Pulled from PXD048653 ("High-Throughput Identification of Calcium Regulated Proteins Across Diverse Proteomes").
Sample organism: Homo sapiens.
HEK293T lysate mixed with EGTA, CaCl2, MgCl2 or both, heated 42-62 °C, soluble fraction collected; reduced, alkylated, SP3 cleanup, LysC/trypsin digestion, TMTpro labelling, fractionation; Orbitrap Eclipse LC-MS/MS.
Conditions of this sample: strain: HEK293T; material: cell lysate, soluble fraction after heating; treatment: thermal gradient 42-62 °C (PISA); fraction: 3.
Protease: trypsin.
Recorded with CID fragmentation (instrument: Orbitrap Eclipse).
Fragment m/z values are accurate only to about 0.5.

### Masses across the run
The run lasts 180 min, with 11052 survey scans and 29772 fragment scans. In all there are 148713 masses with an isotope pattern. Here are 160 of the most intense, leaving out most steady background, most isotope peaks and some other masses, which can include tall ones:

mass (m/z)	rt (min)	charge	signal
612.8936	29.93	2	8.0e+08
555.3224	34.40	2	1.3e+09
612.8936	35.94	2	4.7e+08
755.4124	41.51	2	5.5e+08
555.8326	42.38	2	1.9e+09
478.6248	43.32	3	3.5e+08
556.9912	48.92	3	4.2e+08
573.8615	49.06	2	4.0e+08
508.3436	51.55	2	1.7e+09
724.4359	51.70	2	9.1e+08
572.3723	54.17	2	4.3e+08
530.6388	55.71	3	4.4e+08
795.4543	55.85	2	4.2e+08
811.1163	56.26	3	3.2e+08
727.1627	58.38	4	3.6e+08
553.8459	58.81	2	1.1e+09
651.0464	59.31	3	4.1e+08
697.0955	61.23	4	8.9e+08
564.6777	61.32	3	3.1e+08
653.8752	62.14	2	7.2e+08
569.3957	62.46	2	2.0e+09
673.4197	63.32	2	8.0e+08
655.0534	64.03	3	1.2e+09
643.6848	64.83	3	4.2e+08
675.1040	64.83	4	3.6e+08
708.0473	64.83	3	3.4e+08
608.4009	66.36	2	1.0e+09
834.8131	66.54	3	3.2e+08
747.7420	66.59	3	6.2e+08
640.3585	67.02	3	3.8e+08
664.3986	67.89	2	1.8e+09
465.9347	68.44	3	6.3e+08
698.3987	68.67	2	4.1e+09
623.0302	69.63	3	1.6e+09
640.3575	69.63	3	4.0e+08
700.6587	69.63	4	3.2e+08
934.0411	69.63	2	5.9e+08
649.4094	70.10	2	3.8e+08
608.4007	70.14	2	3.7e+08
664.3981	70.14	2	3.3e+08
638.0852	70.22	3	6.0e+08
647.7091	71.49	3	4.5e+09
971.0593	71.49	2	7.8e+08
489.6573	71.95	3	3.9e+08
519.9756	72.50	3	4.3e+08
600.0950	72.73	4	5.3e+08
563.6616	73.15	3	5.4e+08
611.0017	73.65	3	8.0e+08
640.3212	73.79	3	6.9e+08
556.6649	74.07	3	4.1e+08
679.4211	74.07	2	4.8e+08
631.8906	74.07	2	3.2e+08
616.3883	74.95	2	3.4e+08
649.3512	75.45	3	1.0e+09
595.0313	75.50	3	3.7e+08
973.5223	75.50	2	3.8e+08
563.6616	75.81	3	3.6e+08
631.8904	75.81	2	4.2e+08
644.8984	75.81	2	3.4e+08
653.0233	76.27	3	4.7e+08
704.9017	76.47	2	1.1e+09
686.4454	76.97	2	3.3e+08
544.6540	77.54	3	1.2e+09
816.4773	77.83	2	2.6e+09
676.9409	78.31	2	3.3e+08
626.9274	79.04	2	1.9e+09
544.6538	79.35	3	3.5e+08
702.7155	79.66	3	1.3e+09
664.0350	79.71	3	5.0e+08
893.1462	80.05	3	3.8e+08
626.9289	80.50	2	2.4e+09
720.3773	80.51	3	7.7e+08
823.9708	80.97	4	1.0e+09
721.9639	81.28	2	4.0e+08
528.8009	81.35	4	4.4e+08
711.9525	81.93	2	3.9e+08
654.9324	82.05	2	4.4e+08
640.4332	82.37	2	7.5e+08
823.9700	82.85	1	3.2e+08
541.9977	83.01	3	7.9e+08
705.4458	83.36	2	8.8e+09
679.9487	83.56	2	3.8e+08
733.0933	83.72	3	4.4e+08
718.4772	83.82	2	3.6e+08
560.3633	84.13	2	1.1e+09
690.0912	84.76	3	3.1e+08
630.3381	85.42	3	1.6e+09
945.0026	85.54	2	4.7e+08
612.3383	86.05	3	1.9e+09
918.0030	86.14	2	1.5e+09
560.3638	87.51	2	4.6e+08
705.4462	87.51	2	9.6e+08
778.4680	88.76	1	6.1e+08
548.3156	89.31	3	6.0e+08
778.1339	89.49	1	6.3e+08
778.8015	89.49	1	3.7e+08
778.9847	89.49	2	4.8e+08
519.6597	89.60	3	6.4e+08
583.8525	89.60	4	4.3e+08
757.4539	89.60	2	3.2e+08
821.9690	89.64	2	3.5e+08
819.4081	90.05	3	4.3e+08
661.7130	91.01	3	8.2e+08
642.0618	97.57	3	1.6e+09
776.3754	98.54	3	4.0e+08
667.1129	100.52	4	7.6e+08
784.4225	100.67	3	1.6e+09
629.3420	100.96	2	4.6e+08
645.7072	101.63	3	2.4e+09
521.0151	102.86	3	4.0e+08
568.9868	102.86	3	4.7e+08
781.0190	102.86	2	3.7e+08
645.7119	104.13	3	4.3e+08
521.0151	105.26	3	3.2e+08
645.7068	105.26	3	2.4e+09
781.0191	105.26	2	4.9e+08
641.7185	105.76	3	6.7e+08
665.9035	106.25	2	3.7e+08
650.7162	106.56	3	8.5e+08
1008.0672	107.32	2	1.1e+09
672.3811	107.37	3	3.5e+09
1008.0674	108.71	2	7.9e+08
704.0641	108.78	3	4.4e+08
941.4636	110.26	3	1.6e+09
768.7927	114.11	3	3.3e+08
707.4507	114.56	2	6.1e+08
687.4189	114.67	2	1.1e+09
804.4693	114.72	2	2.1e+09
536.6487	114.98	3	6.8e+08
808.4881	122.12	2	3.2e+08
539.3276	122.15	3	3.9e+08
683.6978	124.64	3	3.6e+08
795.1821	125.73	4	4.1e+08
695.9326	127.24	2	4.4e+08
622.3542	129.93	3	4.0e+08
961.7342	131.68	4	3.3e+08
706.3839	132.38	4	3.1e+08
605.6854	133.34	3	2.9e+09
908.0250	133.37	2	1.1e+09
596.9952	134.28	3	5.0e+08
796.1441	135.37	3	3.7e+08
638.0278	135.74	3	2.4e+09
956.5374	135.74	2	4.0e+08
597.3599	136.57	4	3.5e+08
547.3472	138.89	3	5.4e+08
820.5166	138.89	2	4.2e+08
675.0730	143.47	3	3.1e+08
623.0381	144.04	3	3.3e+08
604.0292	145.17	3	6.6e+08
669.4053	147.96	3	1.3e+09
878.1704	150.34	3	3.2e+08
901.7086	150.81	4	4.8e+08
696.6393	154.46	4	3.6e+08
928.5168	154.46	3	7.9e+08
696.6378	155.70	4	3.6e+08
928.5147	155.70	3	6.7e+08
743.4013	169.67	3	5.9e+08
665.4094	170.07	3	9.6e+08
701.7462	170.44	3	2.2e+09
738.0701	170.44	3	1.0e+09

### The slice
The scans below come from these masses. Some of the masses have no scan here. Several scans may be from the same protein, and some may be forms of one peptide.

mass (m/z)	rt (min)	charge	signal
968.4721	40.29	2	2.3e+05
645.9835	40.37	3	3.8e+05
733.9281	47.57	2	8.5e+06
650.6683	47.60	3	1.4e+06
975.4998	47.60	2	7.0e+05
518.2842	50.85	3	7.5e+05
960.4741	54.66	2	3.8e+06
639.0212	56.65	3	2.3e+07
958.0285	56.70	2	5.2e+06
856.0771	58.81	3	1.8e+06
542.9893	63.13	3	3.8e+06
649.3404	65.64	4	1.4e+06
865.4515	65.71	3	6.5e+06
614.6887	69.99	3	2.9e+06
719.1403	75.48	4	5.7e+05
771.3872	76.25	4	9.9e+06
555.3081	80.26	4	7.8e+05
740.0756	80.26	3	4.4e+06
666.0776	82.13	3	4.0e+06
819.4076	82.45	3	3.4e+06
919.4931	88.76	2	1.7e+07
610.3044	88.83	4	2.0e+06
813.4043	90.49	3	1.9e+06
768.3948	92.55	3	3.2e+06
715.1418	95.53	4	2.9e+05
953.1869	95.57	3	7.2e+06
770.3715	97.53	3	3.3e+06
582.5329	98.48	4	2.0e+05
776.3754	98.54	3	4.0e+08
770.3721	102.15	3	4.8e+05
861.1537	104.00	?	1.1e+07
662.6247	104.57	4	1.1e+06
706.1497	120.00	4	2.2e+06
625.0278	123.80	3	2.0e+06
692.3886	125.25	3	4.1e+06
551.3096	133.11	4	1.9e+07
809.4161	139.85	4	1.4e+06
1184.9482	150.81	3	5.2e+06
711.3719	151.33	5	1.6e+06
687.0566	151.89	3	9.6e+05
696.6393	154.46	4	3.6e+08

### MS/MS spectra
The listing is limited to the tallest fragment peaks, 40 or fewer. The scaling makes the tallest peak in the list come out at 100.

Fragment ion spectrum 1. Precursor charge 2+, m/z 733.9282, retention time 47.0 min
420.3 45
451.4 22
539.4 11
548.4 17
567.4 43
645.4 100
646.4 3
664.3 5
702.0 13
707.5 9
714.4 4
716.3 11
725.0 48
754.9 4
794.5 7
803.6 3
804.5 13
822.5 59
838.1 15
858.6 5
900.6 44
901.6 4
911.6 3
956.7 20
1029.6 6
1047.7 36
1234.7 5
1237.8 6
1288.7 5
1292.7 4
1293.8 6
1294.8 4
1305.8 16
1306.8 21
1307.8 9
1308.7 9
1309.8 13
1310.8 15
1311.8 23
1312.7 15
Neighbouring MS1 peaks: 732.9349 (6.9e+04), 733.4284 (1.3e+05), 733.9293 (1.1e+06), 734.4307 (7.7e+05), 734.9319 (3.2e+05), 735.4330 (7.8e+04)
Fragment annotation:
  451.4 y1 +K(+304.21)
  548.4 y2 +P
  645.4 y3 +P
  803.6 y5 +AS
  900.6 y6 +P
  1047.7 y7 +F
  420.3 b1 +(+304.21)-D
  567.4 b2 +F
  664.3 b3 +P
  822.5 b5 +AS
  714.4 y4-18
  1029.6 y7-18
  804.5 b5-18
  539.4 a2
  707.5 a4
  794.5 a5
  725.0 prec-18^2
Match: (+304.21)-DFPASPPK(+304.21), probability 0.99

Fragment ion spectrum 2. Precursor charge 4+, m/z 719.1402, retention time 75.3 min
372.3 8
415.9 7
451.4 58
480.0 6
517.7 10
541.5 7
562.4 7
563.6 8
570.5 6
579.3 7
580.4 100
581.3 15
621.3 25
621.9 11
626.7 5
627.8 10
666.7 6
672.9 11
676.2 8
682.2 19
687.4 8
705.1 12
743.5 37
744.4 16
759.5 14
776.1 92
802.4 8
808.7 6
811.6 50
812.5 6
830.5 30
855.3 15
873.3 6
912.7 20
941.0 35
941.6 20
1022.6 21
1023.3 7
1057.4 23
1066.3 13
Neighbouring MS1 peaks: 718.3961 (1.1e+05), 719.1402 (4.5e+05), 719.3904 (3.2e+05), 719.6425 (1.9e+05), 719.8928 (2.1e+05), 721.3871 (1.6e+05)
Fragment annotation:
  451.4 y1 +K(+304.21)
  580.4 y2 +E
  743.5 y3 +Y
  372.3 y3^2
  830.5 y4 +S
  415.9 y4^2
  626.7 y8^2
  621.3 b5^2
  776.1 b8^2 +PVI
  811.6 b9^2 +A
  855.3 b10^2 +S
  912.7 b11^2 +D
  941.0 b12^2 +G
  1022.6 b13^2 +Y
  1066.3 b14^2 +S
  562.4 y2-18
  759.5 y11-18^2
  1057.4 b14-18^2
  581.3 y2 iso1
  744.4 y3 iso1
Match: (+304.21)-ELM(+15.99)K(+304.21)DPVIASDGYSYEK(+304.21), probability 0.99

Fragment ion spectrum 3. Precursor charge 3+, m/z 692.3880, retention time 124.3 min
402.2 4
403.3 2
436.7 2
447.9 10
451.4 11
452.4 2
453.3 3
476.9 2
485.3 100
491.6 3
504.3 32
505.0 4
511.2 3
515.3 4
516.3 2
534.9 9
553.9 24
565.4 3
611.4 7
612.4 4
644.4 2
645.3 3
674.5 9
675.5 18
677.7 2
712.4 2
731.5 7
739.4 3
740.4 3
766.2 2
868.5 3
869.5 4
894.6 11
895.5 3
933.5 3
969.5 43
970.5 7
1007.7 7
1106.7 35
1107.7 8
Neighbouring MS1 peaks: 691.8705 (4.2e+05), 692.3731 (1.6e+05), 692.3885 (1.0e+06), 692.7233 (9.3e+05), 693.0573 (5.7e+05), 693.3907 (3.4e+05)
Fragment annotation:
  451.4 y1 +K(+304.21)
  565.4 y2 +N
  712.4 y3 +M(+15.99)
  969.5 y5 +PC(+57.02)
  485.3 y5^2
  534.9 y6^2 +V
  731.5 b4
  894.6 b5 +Y
  447.9 b5^2
  1007.7 b6 +I
  504.3 b6^2
  1106.7 b7 +V
  553.9 b7^2
  452.4 y1 iso1
  895.5 b5 iso1
  970.5 y5 iso1
  1107.7 b7 iso1
Match: (+304.21)-LALEYIVPC(+57.02)M(+15.99)NK(+304.21), probability 0.99

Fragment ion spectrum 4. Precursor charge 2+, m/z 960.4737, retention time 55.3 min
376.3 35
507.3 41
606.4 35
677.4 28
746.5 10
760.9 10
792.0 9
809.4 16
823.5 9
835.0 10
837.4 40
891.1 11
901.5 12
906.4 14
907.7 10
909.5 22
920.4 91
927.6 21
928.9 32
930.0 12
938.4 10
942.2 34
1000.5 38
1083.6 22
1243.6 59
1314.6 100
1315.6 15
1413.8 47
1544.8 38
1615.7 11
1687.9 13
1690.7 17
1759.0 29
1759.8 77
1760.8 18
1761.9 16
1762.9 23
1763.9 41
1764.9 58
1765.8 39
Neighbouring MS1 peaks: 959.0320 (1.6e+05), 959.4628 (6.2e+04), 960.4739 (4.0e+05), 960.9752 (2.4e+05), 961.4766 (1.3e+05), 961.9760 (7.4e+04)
Fragment annotation:
  823.5 y8
  920.4 y9 +P
  1083.6 y10 +Y
  1243.6 y11 +C(+57.02)
  1314.6 y12 +A
  1413.8 y13 +V
  1544.8 y14 +M
  376.3 b1 +(+304.21)-A
  507.3 b2 +M
  606.4 b3 +V
  677.4 b4 +A
  837.4 b5 +C(+57.02)
  1000.5 b6 +Y
  809.4 a5
  1315.6 y12 iso1
Match: (+304.21)-AMVAC(+57.02)YPGNGTGYVR, probability 0.99

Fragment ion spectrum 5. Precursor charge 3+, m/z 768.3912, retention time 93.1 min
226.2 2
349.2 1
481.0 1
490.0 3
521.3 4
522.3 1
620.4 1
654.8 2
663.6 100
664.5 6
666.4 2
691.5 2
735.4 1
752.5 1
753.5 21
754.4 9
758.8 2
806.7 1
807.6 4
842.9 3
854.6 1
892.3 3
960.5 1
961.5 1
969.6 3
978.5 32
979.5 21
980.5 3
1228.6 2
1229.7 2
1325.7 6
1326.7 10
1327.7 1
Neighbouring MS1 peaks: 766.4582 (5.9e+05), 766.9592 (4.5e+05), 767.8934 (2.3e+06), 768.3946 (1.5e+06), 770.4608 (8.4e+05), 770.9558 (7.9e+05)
Fragment annotation:
  349.2 y3 +SSR
  521.3 y5 +TA
  620.4 y6 +V
  691.5 y7 +A
  1228.6 y11
  1325.7 y12 +P
  663.6 y12^2
  666.4 b3 +(+304.21)-VDF
  753.5 b4 +S
  978.5 b6 +PQ
  490.0 b6^2
  522.3 y5 iso1
  754.4 b4 iso1
  979.5 b6 iso1
  1229.7 y11 iso1
Match: (+304.21)-VDFSPQPPYNYAVTASSR, probability 0.99

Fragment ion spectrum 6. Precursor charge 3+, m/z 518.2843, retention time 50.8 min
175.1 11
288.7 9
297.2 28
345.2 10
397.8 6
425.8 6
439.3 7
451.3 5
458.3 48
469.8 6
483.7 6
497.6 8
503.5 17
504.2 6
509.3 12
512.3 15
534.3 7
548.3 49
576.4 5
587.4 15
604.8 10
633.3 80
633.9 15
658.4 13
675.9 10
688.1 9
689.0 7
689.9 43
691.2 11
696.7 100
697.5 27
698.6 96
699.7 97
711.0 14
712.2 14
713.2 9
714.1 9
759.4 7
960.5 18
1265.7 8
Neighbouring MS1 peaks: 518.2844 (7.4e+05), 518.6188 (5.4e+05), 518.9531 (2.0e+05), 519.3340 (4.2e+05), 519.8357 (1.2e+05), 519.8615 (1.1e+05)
Fragment annotation:
  175.1 y1 +R
  345.2 y3 +GI
  458.3 y4 +L
  587.4 y5 +E
  658.4 y6 +A
  759.4 y7 +T
  576.4 b2 +(+304.21)-RD
  288.7 b2^2
  397.8 b3^2 +W(+31.99)
  483.7 b5^2 +TA
  604.8 b7^2 +EL
  1265.7 b8 +G
  633.3 b8^2
  689.9 b9^2 +I
  960.5 y8-17
  548.3 b6^2 or a2
  512.3 prec-18^3
Match: (+304.21)-RDW(+31.99)TAELGIR, probability 0.90

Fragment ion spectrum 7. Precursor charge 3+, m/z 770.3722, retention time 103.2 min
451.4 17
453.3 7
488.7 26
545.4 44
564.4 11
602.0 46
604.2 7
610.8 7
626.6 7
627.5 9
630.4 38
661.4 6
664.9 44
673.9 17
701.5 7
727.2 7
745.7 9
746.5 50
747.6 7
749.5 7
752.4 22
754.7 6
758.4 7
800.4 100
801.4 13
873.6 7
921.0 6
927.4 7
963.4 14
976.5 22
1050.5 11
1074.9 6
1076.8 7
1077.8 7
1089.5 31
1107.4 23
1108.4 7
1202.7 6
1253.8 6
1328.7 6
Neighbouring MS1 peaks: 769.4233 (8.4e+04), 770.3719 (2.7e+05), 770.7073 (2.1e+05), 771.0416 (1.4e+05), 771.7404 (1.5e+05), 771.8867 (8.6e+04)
Fragment annotation:
  604.2 y5
  800.4 y7 +PV
  963.4 y8 +Y
  1050.5 y9 +S
  1107.4 y10 +G
  610.8 y11^2 +L
  661.4 b3 +(+304.21)-LDQ
  976.5 b6 +EDA
  488.7 b6^2
  1089.5 b7 +L
  1202.7 b8 +L
  630.4 b9^2 +G
  673.9 b10^2 +S
  1328.7 b10-18
  664.9 b10-18^2
  746.5 b11-18^2
  545.4 y10-18^2 or b7^2
  602.0 b8^2 or y11-18^2
  801.4 y7 iso1
  1108.4 y10 iso1
Match: (+304.21)-LDQEDALLGSYPVD(-18.01)DGC(+57.02)R, probability 0.45; or (+304.21)-LDQEDALLGS(-18.01)YPVDDGC(+57.02)R, probability 0.20; or (+304.21)-LDQEDALLGSYPVDD(-18.01)GC(+57.02)R, probability 0.20
Localization is not certain.

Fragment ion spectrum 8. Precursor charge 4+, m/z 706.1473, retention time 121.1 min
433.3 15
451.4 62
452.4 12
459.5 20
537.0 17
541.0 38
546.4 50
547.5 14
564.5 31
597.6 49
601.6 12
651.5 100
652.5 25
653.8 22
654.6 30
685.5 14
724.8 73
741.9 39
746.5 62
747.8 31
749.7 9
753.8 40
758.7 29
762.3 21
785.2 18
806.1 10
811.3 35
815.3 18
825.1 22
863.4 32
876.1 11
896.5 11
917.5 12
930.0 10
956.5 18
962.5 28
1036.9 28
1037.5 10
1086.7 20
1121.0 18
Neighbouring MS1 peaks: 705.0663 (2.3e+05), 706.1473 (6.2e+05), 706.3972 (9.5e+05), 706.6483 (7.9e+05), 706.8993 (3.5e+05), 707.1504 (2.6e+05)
Fragment annotation:
  451.4 y1 +K(+304.21)
  564.5 y2 +L
  651.5 y3 +S
  537.0 y7^2
  601.6 y8^2 +E
  758.7 y11^2 +SQV
  815.3 y12^2 +I
  433.3 b1 +(+304.21)-Q
  546.4 b2 +I
  917.5 b5 +NQE
  811.3 b11^2
  1036.9 b15^2
  749.7 y11-18^2
  806.1 y12-18^2
  452.4 y1 iso1
  547.5 b2 iso1
  652.5 y3 iso1
Match: (+304.21)-QINQEYLISQVEGHQVSLK(+304.21), probability 0.99

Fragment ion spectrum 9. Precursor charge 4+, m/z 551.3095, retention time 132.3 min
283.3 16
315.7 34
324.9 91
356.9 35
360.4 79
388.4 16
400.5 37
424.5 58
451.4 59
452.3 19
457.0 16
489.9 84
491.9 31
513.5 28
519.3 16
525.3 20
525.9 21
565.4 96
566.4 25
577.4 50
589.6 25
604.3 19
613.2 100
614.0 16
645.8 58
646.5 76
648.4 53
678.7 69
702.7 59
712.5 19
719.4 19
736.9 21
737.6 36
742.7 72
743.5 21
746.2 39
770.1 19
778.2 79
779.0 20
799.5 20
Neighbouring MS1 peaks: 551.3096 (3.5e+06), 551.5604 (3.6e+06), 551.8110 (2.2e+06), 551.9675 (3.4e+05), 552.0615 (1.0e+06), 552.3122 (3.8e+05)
Fragment annotation:
  451.4 y1 +K(+304.21)
  565.4 y2 +N
  283.3 y2^2
  712.5 y3 +F
  799.5 y4 +S
  400.5 y4^2
  457.0 y5^2 +L
  513.5 y6^2 +I
  613.2 y8^2 +AQ
  678.7 y9^2 +M
  742.7 y10^2 +Q
  778.2 y11^2 +A
  648.4 b4
  719.4 b5 +A
  489.9 b7^2 +QM
  525.3 b8^2 +A
  589.6 b9^2 +Q
  645.8 b10^2 +I
  702.7 b11^2 +L
  746.2 b12^2 +S
  736.9 b12-18^2
  577.4 b3 or y7^2
  452.3 y1 iso1
  566.4 y2 iso1
Match: (+304.21)-GNTAAQMAQILSFNK(+304.21), probability 0.99

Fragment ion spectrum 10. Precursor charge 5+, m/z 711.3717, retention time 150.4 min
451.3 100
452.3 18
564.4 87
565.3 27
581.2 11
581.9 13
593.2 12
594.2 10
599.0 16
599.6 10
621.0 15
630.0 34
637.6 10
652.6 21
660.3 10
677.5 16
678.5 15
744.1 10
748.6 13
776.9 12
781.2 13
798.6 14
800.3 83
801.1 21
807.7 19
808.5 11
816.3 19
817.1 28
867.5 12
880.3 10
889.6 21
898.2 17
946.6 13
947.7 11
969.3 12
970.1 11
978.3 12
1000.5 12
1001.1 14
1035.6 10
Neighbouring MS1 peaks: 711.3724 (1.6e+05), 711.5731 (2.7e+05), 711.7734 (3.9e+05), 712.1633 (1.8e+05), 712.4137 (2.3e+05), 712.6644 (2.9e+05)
Fragment annotation:
  451.3 y1 +K(+304.21)
  564.4 y2 +L
  677.5 y3 +L
  800.3 y12^2
  946.6 b7
  630.0 b10^2 +PNT
  781.2 b14^2
  898.2 b16^2 +AY
  452.3 y1 iso1
  565.3 y2 iso1
Match: (+304.21)-LLEGDGGPNTGGMGAYC(+57.02)PAPQVSNDLLLK(+304.21), probability 0.90

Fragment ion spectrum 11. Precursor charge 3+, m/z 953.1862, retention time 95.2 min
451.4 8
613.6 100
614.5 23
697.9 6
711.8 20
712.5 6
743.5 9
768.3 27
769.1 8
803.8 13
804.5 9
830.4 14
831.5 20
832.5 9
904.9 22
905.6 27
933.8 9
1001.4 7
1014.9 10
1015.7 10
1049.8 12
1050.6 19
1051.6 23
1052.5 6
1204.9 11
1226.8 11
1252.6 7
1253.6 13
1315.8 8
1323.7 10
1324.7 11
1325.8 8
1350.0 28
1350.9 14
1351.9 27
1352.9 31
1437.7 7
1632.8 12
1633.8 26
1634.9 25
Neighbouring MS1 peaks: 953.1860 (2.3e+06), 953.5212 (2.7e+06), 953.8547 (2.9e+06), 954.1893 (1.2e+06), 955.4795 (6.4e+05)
Against scan 2, the neutral mass is about 15.99 Da lighter. Recurring here: scan 2's y1, y3 and y4. Shifted by that mass, divided by the ion's charge: that scan's b5^2 to 613.6, b9^2 to 803.8, b11^2 to 904.9, b13^2 to 1014.9.
Fragment annotation:
  451.4 y1 +K(+304.21)
  743.5 y3 +YE
  830.4 y4 +S
  1050.6 y6 +GY
  1252.6 y8 +SD
  1323.7 y9 +A
  1632.8 y12 +PVI
  613.6 b5^2
  711.8 b7^2 +PV
  803.8 b9^2 +IA
  904.9 b11^2 +SD
  1014.9 b13^2 +GY
  768.3 y11^2 or b8^2
Match: (+304.21)-ELMK(+304.21)DPVIASDGYSYEK(+304.21), probability 0.99

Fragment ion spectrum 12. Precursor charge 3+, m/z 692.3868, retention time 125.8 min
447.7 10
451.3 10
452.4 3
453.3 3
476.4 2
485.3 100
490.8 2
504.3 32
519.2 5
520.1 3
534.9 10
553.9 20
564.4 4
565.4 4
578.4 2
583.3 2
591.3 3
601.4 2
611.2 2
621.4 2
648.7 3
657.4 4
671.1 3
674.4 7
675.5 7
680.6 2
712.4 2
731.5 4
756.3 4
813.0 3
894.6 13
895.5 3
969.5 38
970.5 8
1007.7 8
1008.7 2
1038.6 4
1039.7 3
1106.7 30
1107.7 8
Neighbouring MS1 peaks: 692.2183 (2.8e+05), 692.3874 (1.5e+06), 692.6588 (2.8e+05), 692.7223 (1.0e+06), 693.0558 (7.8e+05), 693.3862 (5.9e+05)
The same precursor as scan 3, but 2 min later. Recurring here: scan 3's b6^2, b7, b7^2, y1, y3, y5, y5^2 and y6^2.
Fragment annotation:
  451.3 y1 +K(+304.21)
  712.4 y3 +M(+15.99)N
  969.5 y5 +PC(+57.02)
  485.3 y5^2
  534.9 y6^2 +V
  591.3 y7^2 +I
  731.5 b4
  894.6 b5 +Y
  447.7 b5^2
  1007.7 b6 +I
  504.3 b6^2
  1106.7 b7 +V
  553.9 b7^2
  813.0 b11^2
  452.4 y1 iso1
  895.5 b5 iso1
  970.5 y5 iso1
  1008.7 b6 iso1
  1107.7 b7 iso1
Match: (+304.21)-LALEYIVPC(+57.02)M(+15.99)NK(+304.21), probability 0.99

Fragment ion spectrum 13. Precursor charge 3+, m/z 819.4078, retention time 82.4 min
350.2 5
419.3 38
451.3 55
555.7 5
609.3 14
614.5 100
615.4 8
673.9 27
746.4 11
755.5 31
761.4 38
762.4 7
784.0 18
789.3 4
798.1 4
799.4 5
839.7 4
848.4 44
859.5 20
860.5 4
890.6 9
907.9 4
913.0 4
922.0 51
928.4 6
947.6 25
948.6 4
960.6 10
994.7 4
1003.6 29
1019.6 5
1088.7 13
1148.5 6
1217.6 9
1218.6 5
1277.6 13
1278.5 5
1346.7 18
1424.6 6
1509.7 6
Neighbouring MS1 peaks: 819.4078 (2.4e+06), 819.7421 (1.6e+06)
Fragment annotation:
  451.3 y1 +K(+304.21)
  614.5 y2 +Y
  761.4 y3 +F
  890.6 y4 +E
  947.6 y5 +G
  555.7 y6^2 +Y
  799.4 y10^2
  1019.6 y14^2
  419.3 b1 +(+304.21)-N
  746.4 b4 +PDD
  859.5 b5 +I
  960.6 b6 +T
  1088.7 b7 +Q
  1217.6 b8 +E
  609.3 b8^2
  1346.7 b9 +E
  673.9 b9^2
  1509.7 b10 +Y
  755.5 b10^2
  784.0 b11^2 +G
  848.4 b12^2 +E
  922.0 b13^2 +F
  1003.6 b14^2 +Y
  913.0 b13-18^2
  994.7 b14-18^2
  615.4 y2 iso1
  762.4 y3 iso1
  860.5 b5 iso1
  948.6 y5 iso1
  1218.6 b8 iso1
Match: (+304.21)-NPDDITQEEYGEFYK(+304.21), probability 0.99

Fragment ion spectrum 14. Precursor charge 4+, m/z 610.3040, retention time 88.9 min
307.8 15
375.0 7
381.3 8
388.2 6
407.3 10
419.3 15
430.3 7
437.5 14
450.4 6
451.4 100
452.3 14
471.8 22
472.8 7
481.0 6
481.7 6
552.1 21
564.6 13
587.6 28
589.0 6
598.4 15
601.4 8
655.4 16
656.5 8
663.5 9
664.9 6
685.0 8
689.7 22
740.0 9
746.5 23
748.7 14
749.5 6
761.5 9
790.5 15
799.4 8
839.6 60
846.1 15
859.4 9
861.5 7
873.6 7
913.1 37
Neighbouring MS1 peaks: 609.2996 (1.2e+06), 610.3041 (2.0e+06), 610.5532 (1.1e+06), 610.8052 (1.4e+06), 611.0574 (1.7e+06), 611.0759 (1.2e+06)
Compared with scan 13, the neutral mass is about 18.01 Da lighter. Shared peaks include scan 13's b1, b5, y1 and y3. Moved by the same mass, divided by the ion's charge: scan 13's b9^2 to 664.9, b12^2 to 839.6, b13^2 to 913.1, y10^2 to 790.5.
Fragment annotation:
  451.4 y1 +K(+304.21)
  307.8 y2^2 +Y
  761.5 y3 +F
  381.3 y3^2
  685.0 y8^2
  790.5 y10^2 +T(-18.01)Q
  419.3 b1 +(+304.21)-N
  859.4 b5
  430.3 b5^2
  664.9 b9^2
  839.6 b12^2 +YGE
  913.1 b13^2 +F
  740.0 y9-18^2
  746.5 b4 or b10^2
  452.3 y1 iso1
Match: (+304.21)-NPDDIT(-18.01)QEEYGEFYK(+304.21), probability 0.75; or (+304.21)-NPDDITQEE(-18.01)YGEFYK(+304.21), probability 0.05; or (+304.21)-NPDDITQE(-18.01)EYGEFYK(+304.21), probability 0.05
Localization is not certain.

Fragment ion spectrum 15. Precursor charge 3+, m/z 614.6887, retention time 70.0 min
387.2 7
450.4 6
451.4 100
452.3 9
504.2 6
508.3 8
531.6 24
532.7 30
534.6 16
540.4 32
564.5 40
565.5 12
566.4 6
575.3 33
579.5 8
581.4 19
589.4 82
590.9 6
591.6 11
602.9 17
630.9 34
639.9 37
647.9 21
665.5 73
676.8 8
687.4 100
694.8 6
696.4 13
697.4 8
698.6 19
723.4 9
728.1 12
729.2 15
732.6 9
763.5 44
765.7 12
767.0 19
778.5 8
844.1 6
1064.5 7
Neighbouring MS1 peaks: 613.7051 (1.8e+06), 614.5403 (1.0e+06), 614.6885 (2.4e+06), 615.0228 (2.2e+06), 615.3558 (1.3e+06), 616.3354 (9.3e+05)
Fragment annotation:
  451.4 y1 +K(+304.21)
  564.5 y2 +L
  665.5 y3 +T
  778.5 y4 +I
  540.4 y7^2 +PM(+15.99)G
  763.5 b4
  504.2 b6^2 +PM(+15.99)
  1064.5 b7 +G
  532.7 b7^2
  589.4 b8^2 +I
  639.9 b9^2 +T
  696.4 b10^2 +L
  630.9 b9-18^2
  687.4 b10-18^2
  452.3 y1 iso1
  565.5 y2 iso1
Match: (+304.21)-VTEEPM(+15.99)GITLK(+304.21), probability 0.99

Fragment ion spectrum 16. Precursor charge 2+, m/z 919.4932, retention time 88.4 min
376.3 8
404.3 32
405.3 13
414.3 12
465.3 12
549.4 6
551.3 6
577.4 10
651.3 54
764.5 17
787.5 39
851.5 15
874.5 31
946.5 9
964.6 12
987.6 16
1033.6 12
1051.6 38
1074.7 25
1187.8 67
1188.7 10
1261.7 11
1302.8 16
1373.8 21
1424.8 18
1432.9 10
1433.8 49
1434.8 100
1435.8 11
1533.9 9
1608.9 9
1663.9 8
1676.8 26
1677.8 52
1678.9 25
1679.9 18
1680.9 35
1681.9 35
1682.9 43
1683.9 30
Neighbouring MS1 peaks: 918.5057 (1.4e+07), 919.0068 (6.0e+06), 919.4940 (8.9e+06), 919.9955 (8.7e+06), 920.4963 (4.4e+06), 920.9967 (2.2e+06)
Fragment annotation:
  414.3 y4
  577.4 y5 +Y
  787.5 y7 +PI
  874.5 y8 +S
  987.6 y9 +L
  1074.7 y10 +S
  1187.8 y11 +L
  1302.8 y12 +D
  1373.8 y13 +A
  465.3 b1 +(+304.21)-C(+57.02)
  651.3 b3 +AD
  764.5 b4 +L
  851.5 b5 +S
  964.6 b6 +L
  1051.6 b7 +S
  1261.7 b9 +PI
  1424.8 b10 +Y
  1663.9 b13 +PAA
  946.5 b6-18
  1033.6 b7-18
  1188.7 y11 iso1
Match: (+304.21)-C(+57.02)ADLSLSPIYPAAR, probability 0.99

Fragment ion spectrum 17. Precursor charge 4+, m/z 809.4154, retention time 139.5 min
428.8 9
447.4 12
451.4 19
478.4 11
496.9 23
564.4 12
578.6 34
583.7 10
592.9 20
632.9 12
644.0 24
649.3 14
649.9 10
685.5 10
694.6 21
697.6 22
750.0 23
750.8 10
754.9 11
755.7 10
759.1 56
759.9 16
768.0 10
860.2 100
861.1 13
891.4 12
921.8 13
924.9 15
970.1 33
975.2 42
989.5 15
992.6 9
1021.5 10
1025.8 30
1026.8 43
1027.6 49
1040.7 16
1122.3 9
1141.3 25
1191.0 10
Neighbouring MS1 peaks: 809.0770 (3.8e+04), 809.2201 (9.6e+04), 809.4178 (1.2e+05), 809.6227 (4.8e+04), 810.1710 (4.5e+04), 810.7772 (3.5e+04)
Fragment annotation:
  451.4 y1 +K(+304.21)
  564.4 y2 +L
  697.6 y8^2
  754.9 y9^2 +D
  860.2 y11^2 +PI
  924.9 y12^2 +E
  975.2 y13^2 +T
  1040.7 y14^2 +M
  1122.3 y15^2 +Y
  447.4 b5^2
  992.6 b6 +V
  496.9 b6^2
  578.6 b7^2 +Y
  644.0 b8^2 +M
  694.6 b9^2 +T
  759.1 b10^2 +E
  921.8 b13^2 +PID
  750.0 b10-18^2
Match: (+304.21)-RGFEVVYMTEPIDEYC(+57.02)VQQLK(+304.21) + a sodium ion in place of a proton (+21.982 Da) (site open), probability 0.90

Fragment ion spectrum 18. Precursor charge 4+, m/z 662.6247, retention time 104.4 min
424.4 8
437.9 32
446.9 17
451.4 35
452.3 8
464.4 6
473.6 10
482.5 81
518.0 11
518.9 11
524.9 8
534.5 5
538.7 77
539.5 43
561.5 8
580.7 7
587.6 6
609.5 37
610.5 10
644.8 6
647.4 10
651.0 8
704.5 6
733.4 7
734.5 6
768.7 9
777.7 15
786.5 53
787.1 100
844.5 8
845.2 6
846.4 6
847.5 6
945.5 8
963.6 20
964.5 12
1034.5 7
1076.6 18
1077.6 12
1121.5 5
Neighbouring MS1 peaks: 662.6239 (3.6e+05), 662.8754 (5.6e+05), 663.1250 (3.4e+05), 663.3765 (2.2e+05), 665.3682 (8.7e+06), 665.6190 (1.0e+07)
Fragment annotation:
  451.4 y1 +K(+304.21)
  609.5 y3 +AS
  786.5 y13^2
  534.5 b3 +(+304.21)-TGA
  647.4 b4 +L
  963.6 b8
  482.5 b8^2
  1076.6 b9 +L
  777.7 y13-18^2
  945.5 b8-18
  446.9 b7^2 or y6-18^2
  452.3 y1 iso1
  610.5 y3 iso1
  964.5 b8 iso1
  1077.6 b9 iso1
Match: (+304.21)-TGALSTGALPPLAPEGDSVASK(+304.21), probability 0.90

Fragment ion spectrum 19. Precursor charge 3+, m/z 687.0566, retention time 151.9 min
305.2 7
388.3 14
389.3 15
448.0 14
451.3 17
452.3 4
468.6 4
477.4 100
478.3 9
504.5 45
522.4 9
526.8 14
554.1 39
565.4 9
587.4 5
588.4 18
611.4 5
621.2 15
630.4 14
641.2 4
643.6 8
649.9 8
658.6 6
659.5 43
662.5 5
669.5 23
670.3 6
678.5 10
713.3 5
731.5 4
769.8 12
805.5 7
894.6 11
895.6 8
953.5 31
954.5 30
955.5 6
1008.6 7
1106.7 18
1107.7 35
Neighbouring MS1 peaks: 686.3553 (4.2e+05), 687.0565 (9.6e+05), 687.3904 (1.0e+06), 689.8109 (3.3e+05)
Compared with scan 12, this peptide measures about 15.99 Da lighter. Shared peaks include scan 12's b4, b5, b5^2, b6^2, b7, b7^2 and y1. Shifted by that mass, divided by the ion's charge: scan 12's y5 to 953.5, y5^2 to 477.4, y6^2 to 526.8.
Fragment annotation:
  451.3 y1 +K(+304.21)
  565.4 y2 +N
  953.5 y5 +PC(+57.02)M
  477.4 y5^2
  526.8 y6^2 +V
  731.5 b4
  894.6 b5 +Y
  448.0 b5^2
  504.5 b6^2 +I
  1106.7 b7 +V
  554.1 b7^2
  678.5 y3-18
  452.3 y1 iso1
  895.6 b5 iso1
Match: (+304.21)-LALEYIVPC(+57.02)MNK(+304.21), probability 0.99

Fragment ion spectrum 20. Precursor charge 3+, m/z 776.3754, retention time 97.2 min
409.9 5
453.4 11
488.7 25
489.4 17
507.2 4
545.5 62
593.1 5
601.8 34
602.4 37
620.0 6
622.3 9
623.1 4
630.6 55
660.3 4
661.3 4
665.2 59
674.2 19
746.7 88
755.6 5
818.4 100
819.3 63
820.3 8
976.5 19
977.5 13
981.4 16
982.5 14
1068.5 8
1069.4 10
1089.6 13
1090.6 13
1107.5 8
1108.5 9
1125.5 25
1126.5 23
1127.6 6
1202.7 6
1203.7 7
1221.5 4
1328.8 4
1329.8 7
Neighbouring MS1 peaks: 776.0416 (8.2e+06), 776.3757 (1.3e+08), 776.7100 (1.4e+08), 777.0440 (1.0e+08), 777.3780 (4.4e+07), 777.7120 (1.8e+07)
Fragment annotation:
  507.2 y4
  622.3 y5 +D
  818.4 y7 +PV
  409.9 y7^2
  981.4 y8 +Y
  1068.5 y9 +S
  1125.5 y10 +G
  620.0 y11^2 +L
  661.3 b3 +(+304.21)-LDQ
  453.4 b5^2 +ED
  976.5 b6 +A
  488.7 b6^2
  1089.6 b7 +L
  545.5 b7^2
  1202.7 b8 +L
  601.8 b8^2
  630.6 b9^2 +G
  674.2 b10^2 +S
  755.6 b11^2 +Y
  1107.5 y10-18
  1108.5 y10-17
  1221.5 y11-17
  1329.8 b10-17
  665.2 b10-18^2
  746.7 b11-18^2
  623.1 y5 iso1
  819.3 y7 iso1
  977.5 b6 iso1
Match: (+304.21)-LDQEDALLGSYPVDDGC(+57.02)R, probability 0.99

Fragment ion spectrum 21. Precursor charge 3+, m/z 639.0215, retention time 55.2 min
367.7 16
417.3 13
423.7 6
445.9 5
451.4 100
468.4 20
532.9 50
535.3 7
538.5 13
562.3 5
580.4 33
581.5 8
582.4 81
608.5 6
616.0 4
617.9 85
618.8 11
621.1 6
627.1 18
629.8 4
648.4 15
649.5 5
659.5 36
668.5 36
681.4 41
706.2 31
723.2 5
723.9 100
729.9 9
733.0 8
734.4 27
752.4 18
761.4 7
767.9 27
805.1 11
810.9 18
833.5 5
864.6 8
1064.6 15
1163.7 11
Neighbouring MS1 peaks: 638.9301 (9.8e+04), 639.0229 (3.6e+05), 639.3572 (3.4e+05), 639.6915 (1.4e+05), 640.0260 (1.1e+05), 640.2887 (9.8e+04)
Fragment annotation:
  451.4 y1 +K(+304.21)
  580.4 y2 +E
  681.4 y3 +T
  752.4 y4 +A
  864.6 b5
  468.4 b6^2 +A
  1064.6 b7 +E
  532.9 b7^2
  1163.7 b8 +V
  582.4 b8^2
  617.9 b9^2 +A
  668.5 b10^2 +T
  562.3 y2-18
  734.4 y4-18
  833.5 y5-18
  659.5 b10-18^2
  723.9 b11-18^2
  581.5 y2 iso1
Match: (+304.21)-ESLTEAEVATEK(+304.21), probability 0.99

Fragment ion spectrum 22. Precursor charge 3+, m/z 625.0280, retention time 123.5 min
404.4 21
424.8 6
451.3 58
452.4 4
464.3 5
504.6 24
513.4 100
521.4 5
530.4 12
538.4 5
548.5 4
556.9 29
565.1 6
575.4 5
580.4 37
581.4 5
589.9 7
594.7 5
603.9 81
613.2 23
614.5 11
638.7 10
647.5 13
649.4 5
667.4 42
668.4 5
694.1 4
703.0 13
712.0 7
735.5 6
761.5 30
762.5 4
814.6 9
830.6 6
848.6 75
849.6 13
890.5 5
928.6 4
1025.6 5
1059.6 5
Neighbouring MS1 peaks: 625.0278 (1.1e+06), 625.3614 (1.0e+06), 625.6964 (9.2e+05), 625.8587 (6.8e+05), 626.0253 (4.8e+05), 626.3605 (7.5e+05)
Fragment annotation:
  451.3 y1 +K(+304.21)
  580.4 y2 +E
  667.4 y3 +S
  814.6 y4 +F
  928.6 y5 +N
  1025.6 y6 +P
  513.4 y6^2
  556.9 y7^2 +S
  735.5 y10^2 +PLF
  404.4 b1 +(+304.21)-V
  761.5 b4 +PLF
  848.6 b5 +S
  424.8 b5^2
  1059.6 b7 +PN
  530.4 b7^2
  603.9 b8^2 +F
  647.5 b9^2 +S
  712.0 b10^2 +E
  649.4 y3-18
  504.6 y6-18^2
  830.6 b5-18
  521.4 b7-18^2
  638.7 b9-18^2
  703.0 b10-18^2
  452.4 y1 iso1
  581.4 y2 iso1
  668.4 y3 iso1
  762.5 b4 iso1
  849.6 b5 iso1
Match: (+304.21)-VPLFSPNFSEK(+304.21), probability 0.99

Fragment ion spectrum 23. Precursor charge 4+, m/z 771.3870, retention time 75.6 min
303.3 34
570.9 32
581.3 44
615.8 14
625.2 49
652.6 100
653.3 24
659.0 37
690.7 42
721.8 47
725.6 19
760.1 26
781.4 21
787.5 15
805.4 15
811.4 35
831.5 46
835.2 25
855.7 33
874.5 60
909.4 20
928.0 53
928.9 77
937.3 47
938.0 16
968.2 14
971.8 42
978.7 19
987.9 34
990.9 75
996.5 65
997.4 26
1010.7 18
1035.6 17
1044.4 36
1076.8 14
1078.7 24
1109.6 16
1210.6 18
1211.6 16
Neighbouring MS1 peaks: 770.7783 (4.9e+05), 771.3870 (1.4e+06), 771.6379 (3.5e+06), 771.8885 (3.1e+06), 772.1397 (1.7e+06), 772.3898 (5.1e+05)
Fragment annotation:
  303.3 y2 +QR
  581.3 y4 +YD
  652.6 y5 +A
  781.4 y6 +E
  909.4 y7 +Q
  996.5 y8 +S
  1109.6 y9 +I
  1210.6 y10 +T
  968.2 y13^2 +EK(+304.21)Y
  760.1 y16^3 +SRV
  831.5 y18^3 +DV
  874.5 y19^3 +E
  971.8 y21^3 +EY
  990.9 y22^3 +G
  855.7 b12^2
  570.9 b12^3
  937.3 b13^2 +Y
  625.2 b13^3
  987.9 b14^2 +T
  659.0 b14^3
  1044.4 b15^2 +I
  725.6 b16^3 +S
  811.4 b18^3 +QE
  835.2 b19^3 +A
  978.7 b14-18^2
  1078.7 b16-18^2
  997.4 y8 iso1
  1211.6 y10 iso1
Match: LGEYEDVSRVEK(+304.21)YTISQEAYDQR, probability 0.99

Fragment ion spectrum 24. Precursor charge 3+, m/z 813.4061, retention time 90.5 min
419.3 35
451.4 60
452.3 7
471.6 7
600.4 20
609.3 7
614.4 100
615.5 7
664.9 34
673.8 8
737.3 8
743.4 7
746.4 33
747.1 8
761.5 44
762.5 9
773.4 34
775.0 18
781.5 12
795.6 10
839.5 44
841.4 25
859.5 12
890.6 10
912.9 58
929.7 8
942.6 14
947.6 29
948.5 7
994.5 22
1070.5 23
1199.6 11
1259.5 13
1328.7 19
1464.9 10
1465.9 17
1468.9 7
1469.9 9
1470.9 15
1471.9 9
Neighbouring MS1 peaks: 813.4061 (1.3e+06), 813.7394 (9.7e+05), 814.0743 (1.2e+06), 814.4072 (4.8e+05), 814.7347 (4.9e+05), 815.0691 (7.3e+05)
Compared with scan 13, the neutral mass is about 18.01 Da lighter. The peaks in common include that scan's b1, b5, y1, y2, y3, y4 and y5. Moved by the same mass, divided by the ion's charge: that scan's b6 to 942.6, b7 to 1070.5, b8 to 1199.6, b8^2 to 600.4, b9 to 1328.7.
Fragment annotation:
  451.4 y1 +K(+304.21)
  614.4 y2 +Y
  761.5 y3 +F
  890.6 y4 +E
  947.6 y5 +G
  419.3 b1 +(+304.21)-N
  859.5 b5
  942.6 b6 +T(-18.01)
  1070.5 b7 +Q
  1199.6 b8 +E
  600.4 b8^2
  1328.7 b9 +E
  664.9 b9^2
  775.0 b11^2 +YG
  839.5 b12^2 +E
  912.9 b13^2 +F
  994.5 b14^2 +Y
  743.4 y3-18
  781.5 y10-18^2
  841.4 b5-18
  737.3 b10-18^2
  746.4 b4 or b10^2
  452.3 y1 iso1
  615.5 y2 iso1
  762.5 y3 iso1
  948.5 y5 iso1
Match: (+304.21)-NPDDIT(-18.01)QEEYGEFYK(+304.21), probability 0.60; or (+304.21)-NPDD(-18.01)ITQEEYGEFYK(+304.21), probability 0.25
Localization is not certain.

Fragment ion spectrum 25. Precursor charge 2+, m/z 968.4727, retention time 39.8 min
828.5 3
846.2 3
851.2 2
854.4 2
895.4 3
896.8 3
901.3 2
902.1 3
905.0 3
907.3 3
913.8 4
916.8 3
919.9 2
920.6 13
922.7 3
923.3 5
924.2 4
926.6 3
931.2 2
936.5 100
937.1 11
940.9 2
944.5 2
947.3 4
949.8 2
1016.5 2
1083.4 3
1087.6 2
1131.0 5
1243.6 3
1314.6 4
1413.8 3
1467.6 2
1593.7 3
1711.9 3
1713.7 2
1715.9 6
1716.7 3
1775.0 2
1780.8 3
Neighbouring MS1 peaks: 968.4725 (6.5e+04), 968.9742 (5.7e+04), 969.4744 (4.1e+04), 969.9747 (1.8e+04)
Compared with scan 4, the neutral mass is about 16.00 Da heavier. The peaks in common include scan 4's y9, y11, y12 and y13. Moved by the same mass: scan 4's b6 to 1016.5.
Fragment annotation:
  920.6 y9
  1243.6 y11 +C(+57.02)Y
  1314.6 y12 +A
  1413.8 y13 +V
  1016.5 b6
Match: (+304.21)-AM(+15.99)VAC(+57.02)YPGNGTGYVR, probability 0.90

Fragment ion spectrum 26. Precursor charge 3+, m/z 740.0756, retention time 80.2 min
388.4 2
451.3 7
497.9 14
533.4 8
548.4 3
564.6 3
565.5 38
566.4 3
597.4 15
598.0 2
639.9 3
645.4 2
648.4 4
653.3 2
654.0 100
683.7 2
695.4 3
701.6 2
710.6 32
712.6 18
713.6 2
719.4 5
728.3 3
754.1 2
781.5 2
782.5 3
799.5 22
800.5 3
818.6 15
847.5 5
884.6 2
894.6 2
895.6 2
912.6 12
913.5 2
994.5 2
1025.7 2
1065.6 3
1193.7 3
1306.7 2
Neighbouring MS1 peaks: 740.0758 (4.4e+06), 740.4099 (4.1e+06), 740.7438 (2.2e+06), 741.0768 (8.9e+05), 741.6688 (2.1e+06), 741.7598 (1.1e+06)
Relative to scan 9, the neutral mass is about 16.00 Da heavier. The peaks in common include scan 9's b4, b5, y1, y2, y3 and y4. Moved by the same mass, divided by the ion's charge: that scan's b7^2 to 497.9, b8^2 to 533.4, b9^2 to 597.4, b10^2 to 654.0, b11^2 to 710.6.
Fragment annotation:
  451.3 y1 +K(+304.21)
  565.5 y2 +N
  712.6 y3 +F
  799.5 y4 +S
  912.6 y5 +L
  1025.7 y6 +I
  648.4 b4
  719.4 b5 +A
  847.5 b6 +Q
  994.5 b7 +M(+15.99)
  497.9 b7^2
  1065.6 b8 +A
  533.4 b8^2
  1193.7 b9 +Q
  597.4 b9^2
  1306.7 b10 +I
  654.0 b10^2
  710.6 b11^2 +L
  754.1 b12^2 +S
  884.6 b14^2 +FN
  548.4 y2-17
  695.4 y3-17
  781.5 y4-18
  782.5 y4-17
  895.6 y5-17
  818.6 b13-18^2
  566.4 y2 iso1
  713.6 y3 iso1
  800.5 y4 iso1
  913.5 y5 iso1
Match: (+304.21)-GNTAAQM(+15.99)AQILSFNK(+304.21), probability 0.99

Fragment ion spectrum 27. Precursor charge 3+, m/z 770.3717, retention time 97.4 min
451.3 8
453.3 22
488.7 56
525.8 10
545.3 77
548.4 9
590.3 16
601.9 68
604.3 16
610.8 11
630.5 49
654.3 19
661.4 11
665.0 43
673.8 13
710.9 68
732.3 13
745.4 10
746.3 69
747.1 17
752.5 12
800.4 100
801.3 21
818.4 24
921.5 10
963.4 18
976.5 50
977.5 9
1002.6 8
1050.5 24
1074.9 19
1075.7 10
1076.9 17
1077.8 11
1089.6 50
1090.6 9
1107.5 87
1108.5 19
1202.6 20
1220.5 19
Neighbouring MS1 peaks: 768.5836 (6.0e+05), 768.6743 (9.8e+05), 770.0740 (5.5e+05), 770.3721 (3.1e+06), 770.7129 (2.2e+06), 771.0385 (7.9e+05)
Against scan 20, the neutral mass is about 18.01 Da lighter. Recurring here: that scan's b3, b5^2, b6, b7, b8, b9^2 and y7. Shifted by that mass, divided by the ion's charge: that scan's b10^2 to 665.0, b11^2 to 746.3, y9 to 1050.5, y10 to 1107.5, y11^2 to 610.8.
Fragment annotation:
  818.4 y7
  1050.5 y9 +S(-18.01)Y
  525.8 y9^2
  1107.5 y10 +G
  1220.5 y11 +L
  610.8 y11^2
  661.4 b3 +(+304.21)-LDQ
  453.3 b5^2 +ED
  976.5 b6 +A
  1089.6 b7 +L
  1202.6 b8 +L
  630.5 b9^2 +G
  665.0 b10^2 +S(-18.01)
  746.3 b11^2 +Y
  604.3 y5-18
  800.4 y7-18
  963.4 y8-18
  545.3 b7^2 or y10-18^2
  977.5 b6 iso1
  1090.6 b7 iso1
  1108.5 y10 iso1
Match: (+304.21)-LDQEDALLGS(-18.01)YPVDDGC(+57.02)R, probability 0.50; or (+304.21)-LDQEDALLGSYPVD(-18.01)DGC(+57.02)R, probability 0.20; or (+304.21)-LDQEDALLGSYPVDD(-18.01)GC(+57.02)R, probability 0.10
Localization is not certain.

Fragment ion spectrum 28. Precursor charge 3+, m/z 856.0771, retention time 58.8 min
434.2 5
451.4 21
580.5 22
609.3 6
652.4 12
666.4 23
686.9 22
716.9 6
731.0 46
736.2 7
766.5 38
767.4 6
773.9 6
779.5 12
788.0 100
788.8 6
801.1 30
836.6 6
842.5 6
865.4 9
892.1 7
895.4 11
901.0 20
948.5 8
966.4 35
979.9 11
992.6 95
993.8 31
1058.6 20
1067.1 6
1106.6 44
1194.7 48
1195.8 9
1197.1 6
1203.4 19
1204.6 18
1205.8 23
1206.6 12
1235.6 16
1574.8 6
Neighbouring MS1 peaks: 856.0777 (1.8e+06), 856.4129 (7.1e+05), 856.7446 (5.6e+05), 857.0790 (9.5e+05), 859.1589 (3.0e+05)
Fragment annotation:
  451.4 y1 +K(+304.21)
  580.5 y2 +E
  766.5 y3 +W
  895.4 y4 +E
  992.6 y5 +P
  1106.6 y6 +N
  1235.6 y7 +E
  686.9 y8^2 +H
  801.1 y10^2 +PM
  1067.1 y15^2
  434.2 b1 +(+304.21)-E
  865.4 b5
  966.4 b6 +T
  1194.7 b8 +PM
  666.4 b9^2 +H
  731.0 b10^2 +E
  1574.8 b11 +N
  788.0 b11^2
  836.6 b12^2 +P
  901.0 b13^2 +E
  1058.6 b15^2 +WE
  842.5 y11-18^2
  948.5 b6-18
  892.1 b13-18^2
  767.4 y3 iso1
  1195.8 b8 iso1
Match: (+304.21)-ENGMETPMHENPEWEK(+304.21), probability 0.99

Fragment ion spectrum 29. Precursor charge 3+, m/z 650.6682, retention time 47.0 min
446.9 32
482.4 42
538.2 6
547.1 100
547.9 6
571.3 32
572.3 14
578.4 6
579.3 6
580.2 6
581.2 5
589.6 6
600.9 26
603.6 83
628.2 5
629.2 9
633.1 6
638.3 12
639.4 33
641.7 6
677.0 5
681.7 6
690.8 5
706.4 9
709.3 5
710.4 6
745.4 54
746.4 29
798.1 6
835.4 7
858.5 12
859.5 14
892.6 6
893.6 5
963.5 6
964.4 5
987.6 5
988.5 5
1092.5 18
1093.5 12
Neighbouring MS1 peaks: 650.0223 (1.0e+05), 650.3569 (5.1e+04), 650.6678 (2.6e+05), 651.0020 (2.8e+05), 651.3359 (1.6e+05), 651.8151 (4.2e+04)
Fragment annotation:
  571.3 y5
  745.4 y7 +SS
  858.5 y8 +I
  987.6 y9 +E
  578.4 b2 +(+304.21)-C(+57.02)L
  706.4 b3 +Q
  835.4 b4 +E
  446.9 b5^2 +G
  963.5 b6 +A
  482.4 b6^2
  1092.5 b7 +E
  547.1 b7^2
  603.6 b8^2 +I
  638.3 b9-18^2 or b9-17^2
  572.3 y5 iso1
  746.4 y7 iso1
  1093.5 b7 iso1
Match: (+304.21)-C(+57.02)LQEGAEISSPAVER, probability 0.99

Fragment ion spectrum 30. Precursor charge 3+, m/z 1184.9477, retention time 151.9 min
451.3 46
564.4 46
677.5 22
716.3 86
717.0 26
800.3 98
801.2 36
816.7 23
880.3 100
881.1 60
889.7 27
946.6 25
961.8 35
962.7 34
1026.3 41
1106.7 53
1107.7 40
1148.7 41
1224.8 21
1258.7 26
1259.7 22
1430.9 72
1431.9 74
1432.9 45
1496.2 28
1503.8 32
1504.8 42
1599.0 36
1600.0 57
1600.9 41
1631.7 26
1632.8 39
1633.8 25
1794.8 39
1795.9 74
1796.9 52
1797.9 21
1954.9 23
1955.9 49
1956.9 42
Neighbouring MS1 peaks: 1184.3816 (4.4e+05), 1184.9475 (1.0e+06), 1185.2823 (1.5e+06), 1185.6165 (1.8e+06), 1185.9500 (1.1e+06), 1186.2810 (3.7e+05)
The same neutral mass as scan 10, in a different charge state, but 2 min later. The peaks in common include scan 10's b7, y1, y2 and y3.
Fragment annotation:
  451.3 y1 +K(+304.21)
  564.4 y2 +L
  677.5 y3 +L
  1106.7 y7
  1430.9 y10 +PQV
  1599.0 y12 +PA
  880.3 y13^2 +C(+57.02)
  961.8 y14^2 +Y
  946.6 b7
  1258.7 b10 +PNT
  1503.8 b13 +GGM
  1631.7 b15 +GA
  816.7 b15^2
  1794.8 b16 +Y
  1954.9 b17 +C(+57.02)
  1107.7 y7 iso1
  1259.7 b10 iso1
  1431.9 y10 iso1
Match: (+304.21)-LLEGDGGPNTGGMGAYC(+57.02)PAPQVSNDLLLK(+304.21), probability 0.90

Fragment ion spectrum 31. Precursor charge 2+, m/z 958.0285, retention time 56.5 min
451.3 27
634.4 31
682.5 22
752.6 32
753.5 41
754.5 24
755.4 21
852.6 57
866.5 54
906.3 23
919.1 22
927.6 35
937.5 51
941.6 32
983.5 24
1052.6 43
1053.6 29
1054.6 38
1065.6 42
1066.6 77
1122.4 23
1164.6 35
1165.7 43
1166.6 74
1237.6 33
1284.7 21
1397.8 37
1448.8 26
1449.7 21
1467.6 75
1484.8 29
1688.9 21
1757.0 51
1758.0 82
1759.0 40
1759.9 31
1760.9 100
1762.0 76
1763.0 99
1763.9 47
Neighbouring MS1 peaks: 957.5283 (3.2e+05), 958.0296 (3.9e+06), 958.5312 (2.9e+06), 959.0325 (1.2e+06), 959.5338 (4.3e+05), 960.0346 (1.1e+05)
Fragment annotation:
  451.3 y1 +K(+304.21)
  752.6 y4 +ATE
  634.4 b3 +(+304.21)-ESL
Match: (+304.21)-ESLTEAEVATEK(+304.21), probability 0.65; or (+304.21)-ISEDVEERLARHR picked at isotope +1, probability 0.15
The evidence is split between these peptides.

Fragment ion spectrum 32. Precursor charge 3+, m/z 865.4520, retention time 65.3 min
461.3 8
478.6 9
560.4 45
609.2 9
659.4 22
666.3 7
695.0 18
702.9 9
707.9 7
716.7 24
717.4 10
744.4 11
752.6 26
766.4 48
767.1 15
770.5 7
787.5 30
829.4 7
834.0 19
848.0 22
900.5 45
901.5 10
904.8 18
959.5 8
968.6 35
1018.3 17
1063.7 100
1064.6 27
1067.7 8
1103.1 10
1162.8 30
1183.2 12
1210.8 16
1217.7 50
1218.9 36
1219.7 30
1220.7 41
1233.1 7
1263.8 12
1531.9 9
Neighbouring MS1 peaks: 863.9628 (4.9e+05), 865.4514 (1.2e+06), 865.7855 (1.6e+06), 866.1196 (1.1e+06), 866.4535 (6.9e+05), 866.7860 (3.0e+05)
Fragment annotation:
  560.4 y6
  659.4 y7 +V
  787.5 y8 +Q
  900.5 y9 +L
  1063.7 y10 +Y
  1162.8 y11 +V
  1263.8 y12 +T
  1217.7 b10
  666.3 b11^2 +N
  716.7 b12^2 +T
  848.0 b14^2 +VY
  904.8 b15^2 +L
  968.6 b16^2 +Q
  1018.3 b17^2 +V
  1103.1 b19^2 +VA
  1210.8 b22^2 +AGS
  770.5 y8-17
  829.4 y17-18^2
  707.9 b12-18^2
  959.5 b16-18^2
  766.4 y15^2 or b13^2
  1067.7 y22^2 or b18^2
  1531.9 y15 or b13
  1064.6 y10 iso1
  1218.9 b10 iso1
Match: (+304.21)-RGPSGC(+57.02)SGGPNTVYLQVVAAGSR, probability 0.99

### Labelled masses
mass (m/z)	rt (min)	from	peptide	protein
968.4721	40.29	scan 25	(+304.21)-AM(+15.99)VAC(+57.02)YPGNGTGYVR	EGLN1 (or a close relative)
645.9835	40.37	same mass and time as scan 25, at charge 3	(+304.21)-AM(+15.99)VAC(+57.02)YPGNGTGYVR	EGLN1 (or a close relative)
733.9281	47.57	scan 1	(+304.21)-DFPASPPK(+304.21)	UBE2S
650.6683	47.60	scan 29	(+304.21)-C(+57.02)LQEGAEISSPAVER	ELAC2
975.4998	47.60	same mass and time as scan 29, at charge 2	(+304.21)-C(+57.02)LQEGAEISSPAVER	ELAC2
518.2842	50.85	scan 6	(+304.21)-RDW(+31.99)TAELGIR	UBE2S
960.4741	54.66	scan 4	(+304.21)-AMVAC(+57.02)YPGNGTGYVR	EGLN1 (or a close relative)
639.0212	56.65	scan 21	(+304.21)-ESLTEAEVATEK(+304.21)	LIG1
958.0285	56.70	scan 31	(+304.21)-ESLTEAEVATEK(+304.21) (uncertain)	LIG1, if the peptide is right
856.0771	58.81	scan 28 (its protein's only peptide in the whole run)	(+304.21)-ENGMETPMHENPEWEK(+304.21)	LENG8 (rests on one peptide)
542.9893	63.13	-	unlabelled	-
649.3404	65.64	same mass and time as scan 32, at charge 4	(+304.21)-RGPSGC(+57.02)SGGPNTVYLQVVAAGSR	ELAC2
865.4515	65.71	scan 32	(+304.21)-RGPSGC(+57.02)SGGPNTVYLQVVAAGSR	ELAC2
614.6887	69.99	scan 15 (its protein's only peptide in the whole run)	(+304.21)-VTEEPM(+15.99)GITLK(+304.21)	MPP1 (rests on one peptide)
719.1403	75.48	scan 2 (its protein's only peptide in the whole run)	(+304.21)-ELM(+15.99)K(+304.21)DPVIASDGYSYEK(+304.21)	WDSUB1 (rests on one peptide)
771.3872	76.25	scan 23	LGEYEDVSRVEK(+304.21)YTISQEAYDQR	TBCB
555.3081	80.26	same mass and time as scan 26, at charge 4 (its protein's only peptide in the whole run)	(+304.21)-GNTAAQM(+15.99)AQILSFNK(+304.21)	SERPINB6 (rests on one peptide)
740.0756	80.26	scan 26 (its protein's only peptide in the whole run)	(+304.21)-GNTAAQM(+15.99)AQILSFNK(+304.21)	SERPINB6 (rests on one peptide)
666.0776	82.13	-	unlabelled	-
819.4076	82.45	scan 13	(+304.21)-NPDDITQEEYGEFYK(+304.21)	HSP90AB1
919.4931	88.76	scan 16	(+304.21)-C(+57.02)ADLSLSPIYPAAR	LIG1
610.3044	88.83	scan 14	(+304.21)-NPDDIT(-18.01)QEEYGEFYK(+304.21) (site uncertain)	HSP90AB1
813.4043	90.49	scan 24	(+304.21)-NPDDIT(-18.01)QEEYGEFYK(+304.21) (site uncertain)	HSP90AB1
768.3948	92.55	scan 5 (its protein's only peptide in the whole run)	(+304.21)-VDFSPQPPYNYAVTASSR	UTP15 (rests on one peptide)
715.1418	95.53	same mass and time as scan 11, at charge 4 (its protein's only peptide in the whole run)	(+304.21)-ELMK(+304.21)DPVIASDGYSYEK(+304.21)	WDSUB1 (rests on one peptide)
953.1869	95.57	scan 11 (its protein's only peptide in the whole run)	(+304.21)-ELMK(+304.21)DPVIASDGYSYEK(+304.21)	WDSUB1 (rests on one peptide)
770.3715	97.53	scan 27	(+304.21)-LDQEDALLGS(-18.01)YPVDDGC(+57.02)R (site uncertain)	TBCB
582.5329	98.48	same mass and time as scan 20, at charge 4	(+304.21)-LDQEDALLGSYPVDDGC(+57.02)R	TBCB
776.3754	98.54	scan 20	(+304.21)-LDQEDALLGSYPVDDGC(+57.02)R	TBCB
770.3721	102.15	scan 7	(+304.21)-LDQEDALLGSYPVD(-18.01)DGC(+57.02)R (site uncertain)	TBCB
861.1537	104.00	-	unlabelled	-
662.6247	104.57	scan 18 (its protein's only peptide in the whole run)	(+304.21)-TGALSTGALPPLAPEGDSVASK(+304.21)	LTBP3 (rests on one peptide)
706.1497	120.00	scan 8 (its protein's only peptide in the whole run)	(+304.21)-QINQEYLISQVEGHQVSLK(+304.21)	TPRKB (rests on one peptide)
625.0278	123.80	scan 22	(+304.21)-VPLFSPNFSEK(+304.21)	ELAC2
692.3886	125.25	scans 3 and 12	(+304.21)-LALEYIVPC(+57.02)M(+15.99)NK(+304.21)	EGLN1
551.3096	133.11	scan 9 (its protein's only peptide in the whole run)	(+304.21)-GNTAAQMAQILSFNK(+304.21)	SERPINB6 (rests on one peptide)
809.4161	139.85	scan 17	(+304.21)-RGFEVVYMTEPIDEYC(+57.02)VQQLK(+304.21) + a sodium ion in place of a proton (+21.982 Da) (site open)	HSP90AB1
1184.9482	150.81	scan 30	(+304.21)-LLEGDGGPNTGGMGAYC(+57.02)PAPQVSNDLLLK(+304.21)	GART
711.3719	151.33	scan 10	(+304.21)-LLEGDGGPNTGGMGAYC(+57.02)PAPQVSNDLLLK(+304.21)	GART
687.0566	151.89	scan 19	(+304.21)-LALEYIVPC(+57.02)MNK(+304.21)	EGLN1
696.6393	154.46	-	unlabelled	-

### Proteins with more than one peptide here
- Scans 1 and 6: 2 peptides of Ubiquitin-conjugating enzyme E2 S (UBE2S, Q16763). These scans cover residues 69-76 and 101-110 of its 222 residues.
- Scans 3, 4, 12, 19 and 25: 2 peptides of Egl nine homolog 1 (EGLN1, Q9GZT9). These scans cover residues 193-204 and 298-312 of its 426 residues. 1 of the peptides could also come from a close relative.
- Scans 7, 20, 23 and 27: 2 peptides of Tubulin-folding cofactor B (TBCB, Q99426). These scans cover residues 67-84 and 95-117 of its 244 residues.
- Scans 13, 14, 17 and 24: 2 peptides of Heat shock protein HSP 90-beta (HSP90AB1, P08238). These scans cover residues 292-306 and 506-526 of its 724 residues.
- Scans 16 and 21: 2 peptides of DNA ligase 1 (LIG1, P18858). These scans cover residues 162-173 and 846-859 of its 919 residues. Scan 31 may belong here too.
- Scans 22, 29 and 32: 3 peptides of Zinc phosphodiesterase ELAC protein 2 (ELAC2, Q9BQ52). These scans cover residues 46-68, 609-623 and 732-742 of its 826 residues.